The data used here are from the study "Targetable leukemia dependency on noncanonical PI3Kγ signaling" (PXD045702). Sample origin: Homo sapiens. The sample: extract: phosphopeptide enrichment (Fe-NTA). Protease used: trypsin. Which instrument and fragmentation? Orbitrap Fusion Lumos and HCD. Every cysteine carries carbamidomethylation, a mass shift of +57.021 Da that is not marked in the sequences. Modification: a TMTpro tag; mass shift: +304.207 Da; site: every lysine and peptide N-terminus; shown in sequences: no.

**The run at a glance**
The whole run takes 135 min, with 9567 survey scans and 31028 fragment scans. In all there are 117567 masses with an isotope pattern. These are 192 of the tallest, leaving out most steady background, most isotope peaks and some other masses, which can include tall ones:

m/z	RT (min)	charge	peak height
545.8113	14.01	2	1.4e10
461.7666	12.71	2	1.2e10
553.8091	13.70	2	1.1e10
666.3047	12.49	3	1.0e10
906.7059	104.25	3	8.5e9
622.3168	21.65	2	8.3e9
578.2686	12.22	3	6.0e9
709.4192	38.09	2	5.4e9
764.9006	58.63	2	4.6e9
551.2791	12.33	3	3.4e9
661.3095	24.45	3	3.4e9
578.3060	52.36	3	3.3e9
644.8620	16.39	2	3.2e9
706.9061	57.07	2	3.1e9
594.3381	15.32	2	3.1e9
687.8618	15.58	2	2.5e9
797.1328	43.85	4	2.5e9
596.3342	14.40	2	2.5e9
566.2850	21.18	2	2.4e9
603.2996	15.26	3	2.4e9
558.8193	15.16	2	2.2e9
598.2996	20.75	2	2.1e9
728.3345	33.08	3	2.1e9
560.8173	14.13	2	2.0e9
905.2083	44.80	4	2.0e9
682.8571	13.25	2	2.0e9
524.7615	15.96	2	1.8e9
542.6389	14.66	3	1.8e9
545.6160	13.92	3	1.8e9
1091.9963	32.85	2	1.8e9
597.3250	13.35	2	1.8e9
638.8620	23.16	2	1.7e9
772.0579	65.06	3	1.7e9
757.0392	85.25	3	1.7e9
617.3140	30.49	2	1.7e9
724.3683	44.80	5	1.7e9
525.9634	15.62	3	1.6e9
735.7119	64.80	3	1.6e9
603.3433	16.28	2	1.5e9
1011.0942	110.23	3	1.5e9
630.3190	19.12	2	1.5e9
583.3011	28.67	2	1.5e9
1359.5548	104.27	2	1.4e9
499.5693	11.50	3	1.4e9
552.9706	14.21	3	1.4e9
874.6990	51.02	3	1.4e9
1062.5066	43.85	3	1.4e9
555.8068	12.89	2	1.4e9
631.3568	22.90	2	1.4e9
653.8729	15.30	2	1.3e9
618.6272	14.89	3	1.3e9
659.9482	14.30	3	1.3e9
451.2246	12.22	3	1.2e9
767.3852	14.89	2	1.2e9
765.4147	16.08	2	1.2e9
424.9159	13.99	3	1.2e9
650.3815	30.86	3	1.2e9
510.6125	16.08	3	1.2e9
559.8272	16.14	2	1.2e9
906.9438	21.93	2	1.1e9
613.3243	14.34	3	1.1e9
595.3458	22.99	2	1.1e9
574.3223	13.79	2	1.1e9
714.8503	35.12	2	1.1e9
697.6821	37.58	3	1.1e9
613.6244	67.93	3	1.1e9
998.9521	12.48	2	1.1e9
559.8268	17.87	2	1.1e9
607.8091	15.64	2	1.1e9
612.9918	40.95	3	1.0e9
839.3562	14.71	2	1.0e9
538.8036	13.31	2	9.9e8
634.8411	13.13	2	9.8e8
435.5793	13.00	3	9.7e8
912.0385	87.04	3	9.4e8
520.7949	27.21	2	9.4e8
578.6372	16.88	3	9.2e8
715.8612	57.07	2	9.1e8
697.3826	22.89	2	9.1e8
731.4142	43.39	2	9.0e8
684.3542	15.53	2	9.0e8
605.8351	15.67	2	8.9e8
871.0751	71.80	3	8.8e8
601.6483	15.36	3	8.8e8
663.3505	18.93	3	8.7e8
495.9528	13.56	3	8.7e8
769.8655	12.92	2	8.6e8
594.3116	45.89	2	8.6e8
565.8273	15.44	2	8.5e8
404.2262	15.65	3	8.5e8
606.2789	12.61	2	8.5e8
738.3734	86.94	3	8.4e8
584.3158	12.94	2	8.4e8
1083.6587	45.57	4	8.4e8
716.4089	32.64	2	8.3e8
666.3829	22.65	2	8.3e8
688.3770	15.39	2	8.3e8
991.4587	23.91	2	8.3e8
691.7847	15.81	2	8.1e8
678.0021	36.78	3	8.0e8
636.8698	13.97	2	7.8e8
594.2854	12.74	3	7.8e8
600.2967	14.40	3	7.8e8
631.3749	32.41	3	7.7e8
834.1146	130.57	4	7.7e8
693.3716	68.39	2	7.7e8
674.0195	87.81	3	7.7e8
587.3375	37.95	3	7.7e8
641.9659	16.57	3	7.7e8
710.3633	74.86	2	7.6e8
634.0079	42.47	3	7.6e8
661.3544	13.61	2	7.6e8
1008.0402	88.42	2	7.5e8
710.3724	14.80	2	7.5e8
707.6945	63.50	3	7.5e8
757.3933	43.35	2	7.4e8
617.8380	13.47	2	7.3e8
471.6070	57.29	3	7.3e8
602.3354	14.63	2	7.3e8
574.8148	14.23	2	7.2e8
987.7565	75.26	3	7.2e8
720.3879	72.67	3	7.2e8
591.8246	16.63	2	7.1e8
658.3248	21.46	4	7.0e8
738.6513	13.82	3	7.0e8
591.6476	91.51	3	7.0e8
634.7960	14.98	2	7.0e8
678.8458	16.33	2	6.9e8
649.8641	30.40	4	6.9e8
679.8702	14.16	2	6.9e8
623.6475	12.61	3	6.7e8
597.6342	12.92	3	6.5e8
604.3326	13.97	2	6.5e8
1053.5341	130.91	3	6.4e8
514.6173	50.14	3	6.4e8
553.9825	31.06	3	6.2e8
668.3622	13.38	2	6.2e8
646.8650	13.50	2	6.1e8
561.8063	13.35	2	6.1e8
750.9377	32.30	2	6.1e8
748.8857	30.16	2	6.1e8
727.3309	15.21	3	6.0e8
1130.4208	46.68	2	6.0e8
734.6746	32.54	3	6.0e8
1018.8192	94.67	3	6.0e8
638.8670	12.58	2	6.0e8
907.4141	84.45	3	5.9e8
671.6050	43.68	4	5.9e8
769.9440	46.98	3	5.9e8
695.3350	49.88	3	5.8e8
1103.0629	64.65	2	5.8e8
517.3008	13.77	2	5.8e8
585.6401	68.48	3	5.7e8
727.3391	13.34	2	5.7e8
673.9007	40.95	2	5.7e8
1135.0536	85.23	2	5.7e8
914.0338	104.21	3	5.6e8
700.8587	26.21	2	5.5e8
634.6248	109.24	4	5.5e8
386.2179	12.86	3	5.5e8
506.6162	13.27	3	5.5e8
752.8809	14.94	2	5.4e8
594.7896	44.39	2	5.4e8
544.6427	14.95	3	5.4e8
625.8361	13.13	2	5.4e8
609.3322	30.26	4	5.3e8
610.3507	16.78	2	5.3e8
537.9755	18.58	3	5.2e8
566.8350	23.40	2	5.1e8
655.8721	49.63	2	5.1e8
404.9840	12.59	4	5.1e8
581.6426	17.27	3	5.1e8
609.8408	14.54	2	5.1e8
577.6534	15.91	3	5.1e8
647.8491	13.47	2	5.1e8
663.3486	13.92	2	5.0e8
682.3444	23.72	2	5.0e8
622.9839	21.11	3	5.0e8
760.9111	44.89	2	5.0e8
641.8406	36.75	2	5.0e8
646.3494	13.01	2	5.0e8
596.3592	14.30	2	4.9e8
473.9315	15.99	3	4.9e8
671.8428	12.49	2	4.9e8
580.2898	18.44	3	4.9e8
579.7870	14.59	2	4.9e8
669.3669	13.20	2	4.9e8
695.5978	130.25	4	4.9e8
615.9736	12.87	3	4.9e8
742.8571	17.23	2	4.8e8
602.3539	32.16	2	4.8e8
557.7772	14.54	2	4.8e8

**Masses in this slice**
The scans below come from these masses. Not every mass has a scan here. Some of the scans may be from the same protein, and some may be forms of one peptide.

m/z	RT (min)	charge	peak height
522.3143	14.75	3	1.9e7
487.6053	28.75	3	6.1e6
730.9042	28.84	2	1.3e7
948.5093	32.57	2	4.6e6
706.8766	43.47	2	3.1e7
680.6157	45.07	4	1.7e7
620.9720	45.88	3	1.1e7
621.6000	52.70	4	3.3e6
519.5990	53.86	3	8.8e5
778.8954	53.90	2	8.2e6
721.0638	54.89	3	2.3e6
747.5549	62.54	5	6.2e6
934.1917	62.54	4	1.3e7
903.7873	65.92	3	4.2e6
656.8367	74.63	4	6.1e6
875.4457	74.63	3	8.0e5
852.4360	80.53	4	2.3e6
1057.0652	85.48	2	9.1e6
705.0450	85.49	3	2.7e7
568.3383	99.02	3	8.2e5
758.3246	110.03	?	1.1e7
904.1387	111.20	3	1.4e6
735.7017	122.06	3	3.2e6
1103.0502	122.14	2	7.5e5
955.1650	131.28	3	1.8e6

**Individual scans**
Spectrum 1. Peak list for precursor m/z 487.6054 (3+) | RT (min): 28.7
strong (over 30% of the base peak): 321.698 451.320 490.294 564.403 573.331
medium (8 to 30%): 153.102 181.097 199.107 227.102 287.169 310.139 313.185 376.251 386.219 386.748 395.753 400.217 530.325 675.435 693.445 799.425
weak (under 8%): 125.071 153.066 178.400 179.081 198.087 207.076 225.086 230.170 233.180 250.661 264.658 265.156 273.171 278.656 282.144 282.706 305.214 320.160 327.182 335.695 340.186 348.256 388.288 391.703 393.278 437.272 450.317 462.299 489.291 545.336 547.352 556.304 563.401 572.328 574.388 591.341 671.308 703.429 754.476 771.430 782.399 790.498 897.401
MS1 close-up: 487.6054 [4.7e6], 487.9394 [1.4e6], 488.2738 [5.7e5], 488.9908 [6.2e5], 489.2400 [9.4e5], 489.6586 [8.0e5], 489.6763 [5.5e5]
Hits:
1. ANT(+79.97)PELK, very strong, 99%
Ion assignments:
internal PE-CO	199.107
internal PE	227.102
y2++	282.706
cleaved tag	305.214
internal PEL	340.186
a1	348.256
b1	376.251
y4-H2O++	386.748
y4++	395.753
y5-H3PO4++	437.272
y1	451.320
a2	462.299
b2	490.294
y2	564.403
b3-H3PO4	573.331
b3	671.308
y3-H2O	675.435
y3	693.445
y4	790.498
b5-H3PO4	799.425
b5	897.401

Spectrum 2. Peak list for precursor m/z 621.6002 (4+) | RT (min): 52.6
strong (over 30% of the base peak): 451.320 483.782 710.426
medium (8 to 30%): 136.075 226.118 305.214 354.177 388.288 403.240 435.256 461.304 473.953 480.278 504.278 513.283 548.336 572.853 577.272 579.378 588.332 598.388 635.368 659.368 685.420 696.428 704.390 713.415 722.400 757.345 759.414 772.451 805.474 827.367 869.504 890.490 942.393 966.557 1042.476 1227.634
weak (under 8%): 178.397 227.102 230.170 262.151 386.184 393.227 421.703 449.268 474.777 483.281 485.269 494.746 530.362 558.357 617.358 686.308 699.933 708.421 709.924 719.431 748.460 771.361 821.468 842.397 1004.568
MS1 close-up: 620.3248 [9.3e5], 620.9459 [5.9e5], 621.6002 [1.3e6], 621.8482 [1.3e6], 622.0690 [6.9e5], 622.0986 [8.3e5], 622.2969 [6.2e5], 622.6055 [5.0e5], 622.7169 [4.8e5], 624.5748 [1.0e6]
Hits:
1. GSVSSVS(+79.97)PKPPSSFK, very strong, 99%
Ion assignments:
cleaved tag	305.214
y5++	435.256
b2	449.268
y1	451.320
y6-H2O++	474.777
y6++	483.782
internal PK	530.362
b3	548.336
y2	598.388
b4-H2O	617.358
b4	635.368
y3	685.420
y7++	699.933
b5-H2O	704.390
b9-H3PO4++	710.426
b5	722.400
y8++	748.460
b9++	759.414
y4	772.451
b6	821.468
y5	869.504
b7-H3PO4	890.490
y6	966.557

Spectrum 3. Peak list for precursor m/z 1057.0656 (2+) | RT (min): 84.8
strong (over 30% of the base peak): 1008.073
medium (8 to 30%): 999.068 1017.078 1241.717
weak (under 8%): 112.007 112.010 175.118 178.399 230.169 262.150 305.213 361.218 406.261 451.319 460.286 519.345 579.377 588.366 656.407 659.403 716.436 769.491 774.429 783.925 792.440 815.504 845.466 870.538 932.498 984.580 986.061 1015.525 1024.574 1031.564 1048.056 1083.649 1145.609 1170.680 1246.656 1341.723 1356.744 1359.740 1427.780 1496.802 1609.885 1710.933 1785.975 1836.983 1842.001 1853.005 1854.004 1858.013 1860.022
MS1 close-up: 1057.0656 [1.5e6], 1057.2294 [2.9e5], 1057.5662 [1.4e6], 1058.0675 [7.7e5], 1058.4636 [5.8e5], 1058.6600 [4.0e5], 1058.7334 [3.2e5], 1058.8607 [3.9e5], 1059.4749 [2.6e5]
Hits:
1. TLS(+79.97)ADASVNTLPVVVSR, very strong, 99%
Ion assignments:
y1	175.118
y2	262.150
cleaved tag	305.213
y3	361.218
b1	406.261
y4	460.286
b2	519.345
b3-H3PO4	588.366
y6	656.407
b4-H3PO4	659.403
y7	769.491
b5-H3PO4	774.429
b6-H3PO4	845.466
y8	870.538
b7-H3PO4	932.498
y9	984.580
precursor-H3PO4++	1008.073
b8-H3PO4	1031.564
precursor-H2O++	1048.056
y10	1083.649
b9-H3PO4	1145.609
y11	1170.680
y12	1241.717
b10-H3PO4	1246.656
y13	1356.744
b11-H3PO4	1359.740
y14	1427.780
y15-H3PO4	1496.802
y16-H3PO4	1609.885

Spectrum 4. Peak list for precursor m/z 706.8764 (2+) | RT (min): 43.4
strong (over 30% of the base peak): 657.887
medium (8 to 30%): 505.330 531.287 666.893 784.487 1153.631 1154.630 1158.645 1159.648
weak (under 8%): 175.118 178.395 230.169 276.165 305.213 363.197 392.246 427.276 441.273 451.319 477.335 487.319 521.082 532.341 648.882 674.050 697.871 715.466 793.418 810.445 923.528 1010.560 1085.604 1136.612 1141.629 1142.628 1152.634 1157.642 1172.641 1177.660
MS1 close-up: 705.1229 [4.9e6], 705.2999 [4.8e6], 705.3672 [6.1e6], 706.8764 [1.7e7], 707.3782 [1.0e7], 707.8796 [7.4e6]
Hits:
1. SLPLS(+79.97)PASTR, very strong, 99%
Ion assignments:
y1	175.118
y2	276.165
cleaved tag	305.213
y3	363.197
b1	392.246
a2	477.335
b2-H2O	487.319
b2	505.330
y5	531.287
precursor-H3PO4++	657.887
precursor-H2O++	697.871
b4	715.466
b5-H3PO4	784.487
y8-H3PO4	810.445
y9-H3PO4	923.528

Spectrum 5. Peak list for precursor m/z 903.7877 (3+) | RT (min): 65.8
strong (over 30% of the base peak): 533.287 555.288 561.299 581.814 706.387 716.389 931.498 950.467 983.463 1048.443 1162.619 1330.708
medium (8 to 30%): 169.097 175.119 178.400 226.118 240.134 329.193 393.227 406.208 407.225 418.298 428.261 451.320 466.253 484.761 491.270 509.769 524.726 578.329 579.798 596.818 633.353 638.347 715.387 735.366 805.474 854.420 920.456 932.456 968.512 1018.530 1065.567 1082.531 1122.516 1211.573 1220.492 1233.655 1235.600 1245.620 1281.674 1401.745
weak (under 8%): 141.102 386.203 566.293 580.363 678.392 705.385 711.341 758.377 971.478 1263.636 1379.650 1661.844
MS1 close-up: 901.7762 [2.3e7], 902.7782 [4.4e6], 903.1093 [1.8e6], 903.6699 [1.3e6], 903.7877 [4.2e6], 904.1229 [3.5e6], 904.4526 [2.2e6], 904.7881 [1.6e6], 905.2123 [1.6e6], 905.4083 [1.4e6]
Hits:
1. GDGVT(+79.97)PPAGTAAPAPPPLSQDVPGR, very strong, 99%
Ion assignments:
y1	175.119
internal PAG	226.118
internal AAP	240.134
y3	329.193
y4	428.261
y9++	484.761
y10++	533.287
y11++	581.814
b4	633.353
b5-H3PO4	716.389
y7	758.377
y9	968.512
y10	1065.567
y11	1162.619
y12	1233.655
b12-H3PO4	1281.674
y13	1330.708
b12	1379.650
y14	1401.745

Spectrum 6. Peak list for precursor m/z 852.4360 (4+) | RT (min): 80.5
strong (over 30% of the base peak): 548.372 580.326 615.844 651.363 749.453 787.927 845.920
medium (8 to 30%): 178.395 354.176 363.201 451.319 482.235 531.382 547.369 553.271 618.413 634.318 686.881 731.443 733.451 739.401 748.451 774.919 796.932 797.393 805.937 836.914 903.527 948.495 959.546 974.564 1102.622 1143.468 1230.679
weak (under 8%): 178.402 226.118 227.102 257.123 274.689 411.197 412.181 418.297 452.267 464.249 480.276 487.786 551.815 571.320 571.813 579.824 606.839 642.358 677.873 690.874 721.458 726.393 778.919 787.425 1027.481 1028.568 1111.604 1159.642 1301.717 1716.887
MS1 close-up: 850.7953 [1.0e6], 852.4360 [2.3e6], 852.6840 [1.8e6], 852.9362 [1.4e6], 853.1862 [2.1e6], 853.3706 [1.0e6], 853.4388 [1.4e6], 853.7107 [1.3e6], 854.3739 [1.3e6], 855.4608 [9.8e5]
Hits:
1. LLSMPGAQGAAAAGSEPPPATTS(+79.97)PEGQPK, strong, 95%
Ion assignments:
internal QP	226.118
internal EP	227.102
internal GAQ	257.123
y2++	274.689
internal PGAQ	354.176
internal PPPA	363.201
internal PGAQG	411.197
internal PEGQ	412.181
b1	418.297
y1	451.319
internal PPPAT	464.249
y6++	480.276
internal PGAQGA	482.235
b2	531.382
y2	548.372
b3	618.413
a4	721.458
b4-H2O	731.443
y4	733.451
b4	749.453
y13-H3PO4++	796.932
y12++	797.393
y13-H2O++	836.914
y13++	845.920
b6	903.527
y6	959.546
b7	974.564
y7-H3PO4	1028.568
b8	1102.622
b9	1159.642
b10	1230.679
b11	1301.717
b16	1716.887

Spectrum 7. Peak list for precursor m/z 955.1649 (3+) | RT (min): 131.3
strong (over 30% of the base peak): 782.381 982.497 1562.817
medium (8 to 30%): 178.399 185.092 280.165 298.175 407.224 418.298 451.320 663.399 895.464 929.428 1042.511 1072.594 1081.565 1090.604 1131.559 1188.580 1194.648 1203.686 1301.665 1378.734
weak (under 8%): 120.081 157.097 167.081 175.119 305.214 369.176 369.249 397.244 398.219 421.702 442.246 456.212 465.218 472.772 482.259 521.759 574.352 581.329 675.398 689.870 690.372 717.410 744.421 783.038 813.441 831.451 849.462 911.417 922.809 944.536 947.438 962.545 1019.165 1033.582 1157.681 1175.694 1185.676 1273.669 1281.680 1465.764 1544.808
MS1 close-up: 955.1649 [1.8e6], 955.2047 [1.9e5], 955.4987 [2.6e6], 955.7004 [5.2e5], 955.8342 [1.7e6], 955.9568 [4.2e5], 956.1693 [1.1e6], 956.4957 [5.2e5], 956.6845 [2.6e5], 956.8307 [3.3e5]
Hits:
1. LSS(+79.97)TSSLAGIPSPSLVSLPSFFER, weak, 45%
2. LS(+79.97)STSSLAGIPSPSLVSLPSFFER, very weak, 30%
3. LSST(+79.97)SSLAGIPSPSLVSLPSFFER, very weak, 15%
4. LSSTS(+79.97)SLAGIPSPSLVSLPSFFER, very weak, 5%
Positional isomers that this scan does not fully resolve.
Ion assignments under the best match:
imm. F	120.081
internal PS-CO	157.097
internal PS-H2O	167.081
y1	175.119
internal PS	185.092
internal IPS-H2O	280.165
internal IPS	298.175
cleaved tag	305.214
internal PSPS	369.176
internal PSLV	397.244
b1	418.298
internal PSPSL	482.259
b3-H3PO4	574.352
internal PSPSLV	581.329
b4-H3PO4	675.398
y12++	689.870
y12++ iso1	690.372
y6	782.381
b6-H3PO4	849.462
y7	895.464
b6-H2O	929.428
b6	947.438
b7-H3PO4	962.545
y8	982.497
b8-H3PO4	1033.582
b7-H2O	1042.511
y9	1081.565
b9-H3PO4	1090.604
b8	1131.559
b9	1188.580
y10	1194.648
b10-H3PO4	1203.686
a10	1273.669
y11	1281.680
b10	1301.665
y12	1378.734
y13	1465.764
y14-H2O	1544.808
y14	1562.817

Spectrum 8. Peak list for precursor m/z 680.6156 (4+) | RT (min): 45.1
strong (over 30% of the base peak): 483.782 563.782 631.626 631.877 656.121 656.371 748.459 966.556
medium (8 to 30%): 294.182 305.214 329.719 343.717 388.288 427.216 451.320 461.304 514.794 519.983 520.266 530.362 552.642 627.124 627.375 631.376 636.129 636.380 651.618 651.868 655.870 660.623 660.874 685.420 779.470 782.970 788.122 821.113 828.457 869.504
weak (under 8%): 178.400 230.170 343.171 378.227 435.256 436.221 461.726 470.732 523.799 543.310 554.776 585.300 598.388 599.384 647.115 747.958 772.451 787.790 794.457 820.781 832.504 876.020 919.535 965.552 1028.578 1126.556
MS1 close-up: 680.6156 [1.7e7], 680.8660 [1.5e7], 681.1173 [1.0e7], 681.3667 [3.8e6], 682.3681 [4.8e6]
Hits:
1. RGS(+79.97)VSSVS(+79.97)PKPPSSFK, weak, 40%
2. RGS(+79.97)VS(+79.97)SVSPKPPSSFK, weak, 40%
3. RGS(+79.97)VSS(+79.97)VSPKPPSSFK, very weak, 20%
Positional isomers that this scan does not fully resolve.
Ion assignments under the best match:
b3-H3PO4++	294.182
cleaved tag	305.214
b3++	343.171
b4-H3PO4++	343.717
b5-H2O++	427.216
y5++	435.256
b5++	436.221
y1	451.320
b6-H2O++	470.732
y6++	483.782
b7-H2O++	520.266
internal PK	530.362
b8-H3PO4++	563.782
b10+++	585.300
y2	598.388
precursor-H3PO4++++	656.121
precursor-H3PO4++++ iso1	656.371
y3	685.420
y8++	748.459
y4	772.451
y9-H3PO4++	782.970
b10-H3PO4++	828.457
y10-H3PO4++	832.504
y5	869.504
y11-H3PO4++	876.020
y12-H3PO4++	919.535
y6	966.556
b8-H3PO4	1126.556

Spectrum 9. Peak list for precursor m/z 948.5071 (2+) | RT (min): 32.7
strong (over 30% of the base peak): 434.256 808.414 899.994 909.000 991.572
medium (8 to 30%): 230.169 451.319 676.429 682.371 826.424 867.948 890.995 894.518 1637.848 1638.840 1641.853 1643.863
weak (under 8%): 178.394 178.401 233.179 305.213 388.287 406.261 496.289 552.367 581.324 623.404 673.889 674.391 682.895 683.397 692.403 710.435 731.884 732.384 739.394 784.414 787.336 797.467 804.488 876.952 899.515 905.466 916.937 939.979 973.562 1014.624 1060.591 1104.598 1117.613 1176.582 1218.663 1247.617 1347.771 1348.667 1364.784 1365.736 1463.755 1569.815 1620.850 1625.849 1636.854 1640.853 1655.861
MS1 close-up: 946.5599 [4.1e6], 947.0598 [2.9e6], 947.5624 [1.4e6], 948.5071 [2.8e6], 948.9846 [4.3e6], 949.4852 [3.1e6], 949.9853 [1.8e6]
Hits:
1. EPPSS(+79.97)PLQPQK, moderate, 75%
2. EPPS(+79.97)SPLQPQK, very weak, 25%
Positional isomers that this scan does not fully resolve.
Ion assignments under the best match:
cleaved tag	305.213
a1	406.261
b1	434.256
y1	451.319
y3	676.429
y10-H3PO4++	682.895
y10-H3PO4++ iso1	683.397
y10++	731.884
y10++ iso1	732.384
b5-H3PO4	784.414
y4	804.488
precursor-H3PO4++	899.515
y6	1014.624
y10-H3PO4	1364.784

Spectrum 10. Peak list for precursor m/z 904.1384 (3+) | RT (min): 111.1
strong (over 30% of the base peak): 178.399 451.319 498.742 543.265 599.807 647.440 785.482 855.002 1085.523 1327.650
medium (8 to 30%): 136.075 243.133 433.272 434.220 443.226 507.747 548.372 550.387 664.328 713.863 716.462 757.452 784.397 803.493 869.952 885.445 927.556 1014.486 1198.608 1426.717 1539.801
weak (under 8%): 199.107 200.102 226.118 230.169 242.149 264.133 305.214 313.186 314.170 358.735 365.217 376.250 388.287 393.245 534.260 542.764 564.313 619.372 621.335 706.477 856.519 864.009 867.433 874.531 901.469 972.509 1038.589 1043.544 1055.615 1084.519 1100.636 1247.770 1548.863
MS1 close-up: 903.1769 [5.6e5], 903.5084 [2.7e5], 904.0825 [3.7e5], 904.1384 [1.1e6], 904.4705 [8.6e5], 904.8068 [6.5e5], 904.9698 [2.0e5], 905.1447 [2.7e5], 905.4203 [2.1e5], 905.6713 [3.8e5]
Hits:
1. QMGYTEAIEVIQAASS(+79.97)PVK, very strong, 99%
Ion assignments:
imm. Y	136.075
internal QA	200.102
internal IQ	242.149
internal IE	243.133
cleaved tag	305.214
internal IQA	313.186
internal EAI	314.170
y4-H3PO4++	358.735
b1	433.272
y1	451.319
y2	550.387
b2	564.313
b3	621.335
y3	647.440
y4-H3PO4	716.462
b4	784.397
y5-H3PO4	803.493
b5-H2O	867.433
y6-H3PO4	874.531
b5	885.445
y5	901.469
y6	972.509
b6	1014.486
y7	1043.544
b7	1085.523
b8	1198.608
b9	1327.650
b10	1426.717
b11	1539.801

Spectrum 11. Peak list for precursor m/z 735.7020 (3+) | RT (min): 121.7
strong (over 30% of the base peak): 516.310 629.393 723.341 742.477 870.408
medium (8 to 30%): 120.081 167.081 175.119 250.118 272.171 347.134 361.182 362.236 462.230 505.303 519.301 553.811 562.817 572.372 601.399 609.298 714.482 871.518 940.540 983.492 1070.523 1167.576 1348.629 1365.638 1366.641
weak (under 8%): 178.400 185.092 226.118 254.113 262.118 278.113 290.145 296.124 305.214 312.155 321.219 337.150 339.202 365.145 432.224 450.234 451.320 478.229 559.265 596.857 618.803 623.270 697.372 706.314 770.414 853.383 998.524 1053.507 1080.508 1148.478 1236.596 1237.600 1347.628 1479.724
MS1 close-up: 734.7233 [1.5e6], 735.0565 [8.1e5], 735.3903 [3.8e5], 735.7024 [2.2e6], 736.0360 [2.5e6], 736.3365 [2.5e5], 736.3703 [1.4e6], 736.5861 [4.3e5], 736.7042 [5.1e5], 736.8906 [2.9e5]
Hits:
1. GPGLLES(+79.97)PSIFNFTADR, very strong, 99%
Ion assignments:
imm. F	120.081
internal PS-H2O	167.081
y1	175.119
internal PS	185.092
internal FN	262.118
y2	290.145
cleaved tag	305.214
y3	361.182
b1	362.236
y4	462.230
b3	516.310
a4	601.399
y5	609.298
y11-H3PO4++	618.803
b4	629.393
y6-NH3	706.314
a5	714.482
y6	723.341
b5	742.477
y7-NH3	853.383
y7	870.408
b6	871.518
b7-H3PO4	940.540
y8	983.492
y9-NH3	1053.507
y9	1070.523
y10	1167.576
y11-H3PO4	1236.596
y11-H3PO4 iso1	1237.600
y12-H3PO4	1365.638
y12-H3PO4 iso1	1366.641

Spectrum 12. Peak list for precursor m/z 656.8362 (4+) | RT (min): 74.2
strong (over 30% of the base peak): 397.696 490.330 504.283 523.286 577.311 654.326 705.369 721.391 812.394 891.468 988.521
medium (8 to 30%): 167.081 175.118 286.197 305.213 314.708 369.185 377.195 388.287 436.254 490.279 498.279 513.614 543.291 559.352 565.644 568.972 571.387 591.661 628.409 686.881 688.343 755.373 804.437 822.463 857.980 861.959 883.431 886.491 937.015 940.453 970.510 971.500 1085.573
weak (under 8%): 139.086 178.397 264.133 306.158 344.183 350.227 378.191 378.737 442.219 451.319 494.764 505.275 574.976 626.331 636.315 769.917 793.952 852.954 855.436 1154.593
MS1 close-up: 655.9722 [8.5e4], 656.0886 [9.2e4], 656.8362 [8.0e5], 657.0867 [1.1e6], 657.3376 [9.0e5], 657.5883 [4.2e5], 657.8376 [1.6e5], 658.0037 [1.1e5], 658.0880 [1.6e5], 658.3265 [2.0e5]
Hits:
1. MSMTGAGKS(+79.97)PPSVQSLAMR, very strong, 99%
Ion assignments:
y1	175.118
cleaved tag	305.213
y2	306.158
y6-H2O++	344.183
y3	377.195
b1	436.254
y4	490.279
internal GK	490.330
y9++	494.764
b2-H2O	505.275
b2	523.286
y10++	543.291
y5	577.311
a3	626.331
b3-H2O	636.315
b3	654.326
b8++	686.881
y6-NH3	688.343
y6	705.369
b9-H3PO4++	721.391
b4	755.373
b10-H3PO4++	769.917
y12-H3PO4++	793.952
y7	804.437
b5	812.394
y13-H3PO4++	822.463
a6	855.436
y14-H3PO4++	857.980
b12-H3PO4++	861.959
b6	883.431
y15-H3PO4++	886.491
y8	891.468
y16-H3PO4++	937.015
b7	940.453
y9-H2O	970.510
y9-NH3	971.500
y9	988.521
y10	1085.573
y11-H3PO4	1154.593

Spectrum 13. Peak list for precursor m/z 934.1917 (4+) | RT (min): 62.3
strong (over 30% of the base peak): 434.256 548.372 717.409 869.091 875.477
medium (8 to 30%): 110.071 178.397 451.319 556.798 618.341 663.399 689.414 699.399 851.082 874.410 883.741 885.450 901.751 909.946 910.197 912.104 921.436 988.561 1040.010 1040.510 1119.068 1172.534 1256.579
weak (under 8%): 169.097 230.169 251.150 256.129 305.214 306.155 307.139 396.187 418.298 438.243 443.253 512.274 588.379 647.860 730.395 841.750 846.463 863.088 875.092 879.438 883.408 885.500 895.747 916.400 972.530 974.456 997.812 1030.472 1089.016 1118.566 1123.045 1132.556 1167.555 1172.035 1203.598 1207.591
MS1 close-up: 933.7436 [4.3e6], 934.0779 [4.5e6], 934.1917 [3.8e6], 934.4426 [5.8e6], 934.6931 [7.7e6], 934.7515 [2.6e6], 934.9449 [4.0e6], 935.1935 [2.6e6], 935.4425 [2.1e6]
Hits:
1. EPSVPASCAVSATYERS(+79.97)PS(+79.97)PAHLPDDPK, strong, 90%
2. EPSVPASCAVS(+79.97)ATYERSPS(+79.97)PAHLPDDPK, very weak, 5%
Positional isomers that this scan does not fully resolve.
Ion assignments under the best match:
imm. H	110.071
internal PA	169.097
internal HL	251.150
internal PAS	256.129
cleaved tag	305.214
internal PAH	306.155
b1	434.256
y5++	438.243
y1	451.319
y2	548.372
b3	618.341
y3	663.399
a4	689.414
b4-H2O	699.399
b4	717.409
y11-H3PO4++	730.395
y5	875.477
b6	885.500
b7	972.530
y6	988.561
b17-H3PO4++	1040.010
b17-H3PO4++ iso1	1040.510
b8	1132.556
y18-H3PO4++	1167.555
b19-H3PO4++	1172.035
b19-H3PO4++ iso1	1172.534
b9	1203.598

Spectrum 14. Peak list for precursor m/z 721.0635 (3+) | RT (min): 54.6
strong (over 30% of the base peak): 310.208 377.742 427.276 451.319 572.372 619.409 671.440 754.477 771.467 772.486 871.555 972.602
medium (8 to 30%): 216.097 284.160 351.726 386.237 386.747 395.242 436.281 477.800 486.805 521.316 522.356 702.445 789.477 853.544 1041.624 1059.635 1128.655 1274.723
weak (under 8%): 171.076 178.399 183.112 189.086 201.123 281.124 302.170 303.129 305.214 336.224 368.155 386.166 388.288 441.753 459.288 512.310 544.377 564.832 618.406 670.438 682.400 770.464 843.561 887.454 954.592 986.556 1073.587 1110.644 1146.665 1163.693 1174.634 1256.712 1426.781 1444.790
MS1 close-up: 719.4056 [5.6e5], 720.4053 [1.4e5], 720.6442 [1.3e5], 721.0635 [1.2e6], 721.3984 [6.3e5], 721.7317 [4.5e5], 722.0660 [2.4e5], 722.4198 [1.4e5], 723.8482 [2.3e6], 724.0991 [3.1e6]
Hits:
1. PGLVTVTSSQST(+79.97)PAK, very strong, 98%
Ion assignments:
internal TS-H2O	171.076
internal VT-H2O	183.112
internal TS	189.086
internal VT	201.123
internal SQ	216.097
internal TVT-H2O	284.160
internal TVT	302.170
internal SSQ	303.129
cleaved tag	305.214
y3++	310.208
y4-H3PO4++	351.726
y5-H3PO4++	395.242
y1	451.319
b2	459.288
y2	522.356
a3	544.377
b3	572.372
y3	619.409
b4	671.440
y4-H3PO4	702.445
b5-H2O	754.477
b5	772.486
y5-H3PO4	789.477
a6	843.561
b6-H2O	853.544
b6	871.555
y5	887.454
b7-H2O	954.592
b7	972.602
b8-H2O	1041.624
b8	1059.635
b9-H2O	1128.655
b9	1146.665
b10-H2O	1256.712
b10	1274.723
b12-H3PO4	1444.790

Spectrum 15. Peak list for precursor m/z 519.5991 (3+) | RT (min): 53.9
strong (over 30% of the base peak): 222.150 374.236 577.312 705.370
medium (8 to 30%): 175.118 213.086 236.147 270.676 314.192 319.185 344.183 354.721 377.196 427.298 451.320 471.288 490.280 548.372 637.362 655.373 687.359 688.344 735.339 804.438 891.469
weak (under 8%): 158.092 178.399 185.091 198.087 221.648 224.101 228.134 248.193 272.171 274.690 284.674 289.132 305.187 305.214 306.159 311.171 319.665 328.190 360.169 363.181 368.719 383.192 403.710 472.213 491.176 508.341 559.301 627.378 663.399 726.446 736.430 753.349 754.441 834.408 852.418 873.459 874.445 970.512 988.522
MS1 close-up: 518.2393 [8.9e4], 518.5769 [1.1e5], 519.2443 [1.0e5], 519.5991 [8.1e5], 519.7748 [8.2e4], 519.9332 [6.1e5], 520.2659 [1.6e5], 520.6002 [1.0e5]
Compared with scan 12, this peptide measures about 1067.54 Da lighter. Recurring here: scan 12's y2, y3, y4, y5, y6, y7, y8 and y9.
Hits:
1. S(+79.97)PPSVQSLAMR, very strong, 99%
Ion assignments:
y1-NH3	158.092
y1	175.118
internal PS	185.091
internal VQ	228.134
y2-NH3	289.132
cleaved tag	305.214
y2	306.159
y6-H2O++	344.183
y3-NH3	360.169
y3	377.196
b2-H3PO4	471.288
b1	472.213
y4	490.280
y5-H2O	559.301
y5	577.312
b4-H3PO4	655.373
y6-H2O	687.359
y6-NH3	688.344
y6	705.370
b4-H2O	735.339
b4	753.349
b5-H3PO4	754.441
y7	804.438
b5-H2O	834.408
b5	852.418
y8-H2O	873.459
y8-NH3	874.445
y8	891.469
y9-H2O	970.512
y9	988.522

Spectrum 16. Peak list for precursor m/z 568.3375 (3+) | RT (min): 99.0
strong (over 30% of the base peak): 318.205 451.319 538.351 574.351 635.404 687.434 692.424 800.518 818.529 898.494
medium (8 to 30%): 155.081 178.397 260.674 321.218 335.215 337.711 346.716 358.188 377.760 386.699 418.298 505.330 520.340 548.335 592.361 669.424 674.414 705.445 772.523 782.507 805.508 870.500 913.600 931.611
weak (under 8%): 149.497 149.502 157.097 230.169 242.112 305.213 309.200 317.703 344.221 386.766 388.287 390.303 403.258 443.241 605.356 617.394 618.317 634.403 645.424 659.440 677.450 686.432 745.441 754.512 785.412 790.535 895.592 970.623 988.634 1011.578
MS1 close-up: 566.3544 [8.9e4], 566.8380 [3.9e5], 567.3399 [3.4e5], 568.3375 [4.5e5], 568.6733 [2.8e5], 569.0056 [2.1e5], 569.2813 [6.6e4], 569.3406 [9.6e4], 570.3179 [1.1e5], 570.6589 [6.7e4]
Hits:
1. LSS(+79.97)LIIGPSK, very strong, 98%
Ion assignments:
internal GP	155.081
internal GPS	242.112
y2-H2O++	260.674
cleaved tag	305.213
y3-H2O++	309.200
y3++	318.205
y4-H2O++	337.711
y4++	346.716
a1	390.303
y5++	403.258
b1	418.298
y1	451.319
b2	505.330
y2-H2O	520.340
y2	538.351
b3-H3PO4	574.351
y3-H2O	617.394
y3	635.404
y4-H2O	674.414
b4-H3PO4	687.434
y4	692.424
b4	785.412
b5-H3PO4	800.518
y5	805.508
a5	870.500
b5	898.494
b6-H3PO4	913.600
b7-H3PO4	970.623
b6	1011.578

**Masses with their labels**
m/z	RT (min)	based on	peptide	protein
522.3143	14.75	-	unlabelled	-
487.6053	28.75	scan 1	ANT(+79.97)PELK	ECT2
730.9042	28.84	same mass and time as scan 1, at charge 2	ANT(+79.97)PELK	ECT2
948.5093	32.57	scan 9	EPPSS(+79.97)PLQPQK (site uncertain)	LARP4B
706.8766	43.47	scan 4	SLPLS(+79.97)PASTR	NFKB1
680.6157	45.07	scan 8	RGS(+79.97)VSSVS(+79.97)PKPPSSFK (site uncertain)	DTL
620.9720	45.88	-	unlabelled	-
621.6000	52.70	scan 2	GSVSSVS(+79.97)PKPPSSFK	DTL
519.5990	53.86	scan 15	S(+79.97)PPSVQSLAMR	EHMT2
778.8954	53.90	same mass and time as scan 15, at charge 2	S(+79.97)PPSVQSLAMR	EHMT2
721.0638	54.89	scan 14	PGLVTVTSSQST(+79.97)PAK	DTL
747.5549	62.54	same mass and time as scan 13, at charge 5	EPSVPASCAVSATYERS(+79.97)PS(+79.97)PAHLPDDPK (site uncertain)	LARP4B
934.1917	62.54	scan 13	EPSVPASCAVSATYERS(+79.97)PS(+79.97)PAHLPDDPK (site uncertain)	LARP4B
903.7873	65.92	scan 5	GDGVT(+79.97)PPAGTAAPAPPPLSQDVPGR	EHMT2
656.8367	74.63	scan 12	MSMTGAGKS(+79.97)PPSVQSLAMR	EHMT2
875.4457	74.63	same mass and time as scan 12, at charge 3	MSMTGAGKS(+79.97)PPSVQSLAMR	EHMT2
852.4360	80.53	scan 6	LLSMPGAQGAAAAGSEPPPATTS(+79.97)PEGQPK	EHMT2
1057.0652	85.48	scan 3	TLS(+79.97)ADASVNTLPVVVSR	LARP4B
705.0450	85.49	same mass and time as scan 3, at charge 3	TLS(+79.97)ADASVNTLPVVVSR	LARP4B
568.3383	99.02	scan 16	LSS(+79.97)LIIGPSK	LARP4B
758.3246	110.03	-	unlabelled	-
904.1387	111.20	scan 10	QMGYTEAIEVIQAASS(+79.97)PVK	NFKB1
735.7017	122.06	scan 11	GPGLLES(+79.97)PSIFNFTADR	LARP4B
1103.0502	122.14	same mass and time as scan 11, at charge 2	GPGLLES(+79.97)PSIFNFTADR	LARP4B
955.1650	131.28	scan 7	LSS(+79.97)TSSLAGIPSPSLVSLPSFFER (site uncertain)	ECT2

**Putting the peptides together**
- Scans 1 and 7: 2 peptides of Protein ECT2 (ECT2, Q9H8V3). These scans cover residues 357-363 and 878-901 of its 914 residues.
- Scans 2, 8 and 14: 3 peptides of Denticleless protein homolog (DTL, Q9NZJ0). These scans cover residues 418-432 and 483-498 of its 730 residues.
- Scans 3, 9, 11, 13 and 16: 5 peptides of La-related protein 4B (LARP4B, Q92615). These scans cover residues 428-444, 554-563, 566-610 and 660-670 of its 738 residues.
- Scans 4 and 10: 2 peptides of Nuclear factor NF-kappa-B p105 subunit (NFKB1, P19838). These scans cover residues 878-896 and 903-912 of its 968 residues.
- Scans 5, 6, 12 and 15: 4 peptides of Histone-lysine N-methyltransferase EHMT2 (EHMT2, Q96KQ7). These scans cover residues 132-179 and 551-575 of its 1210 residues.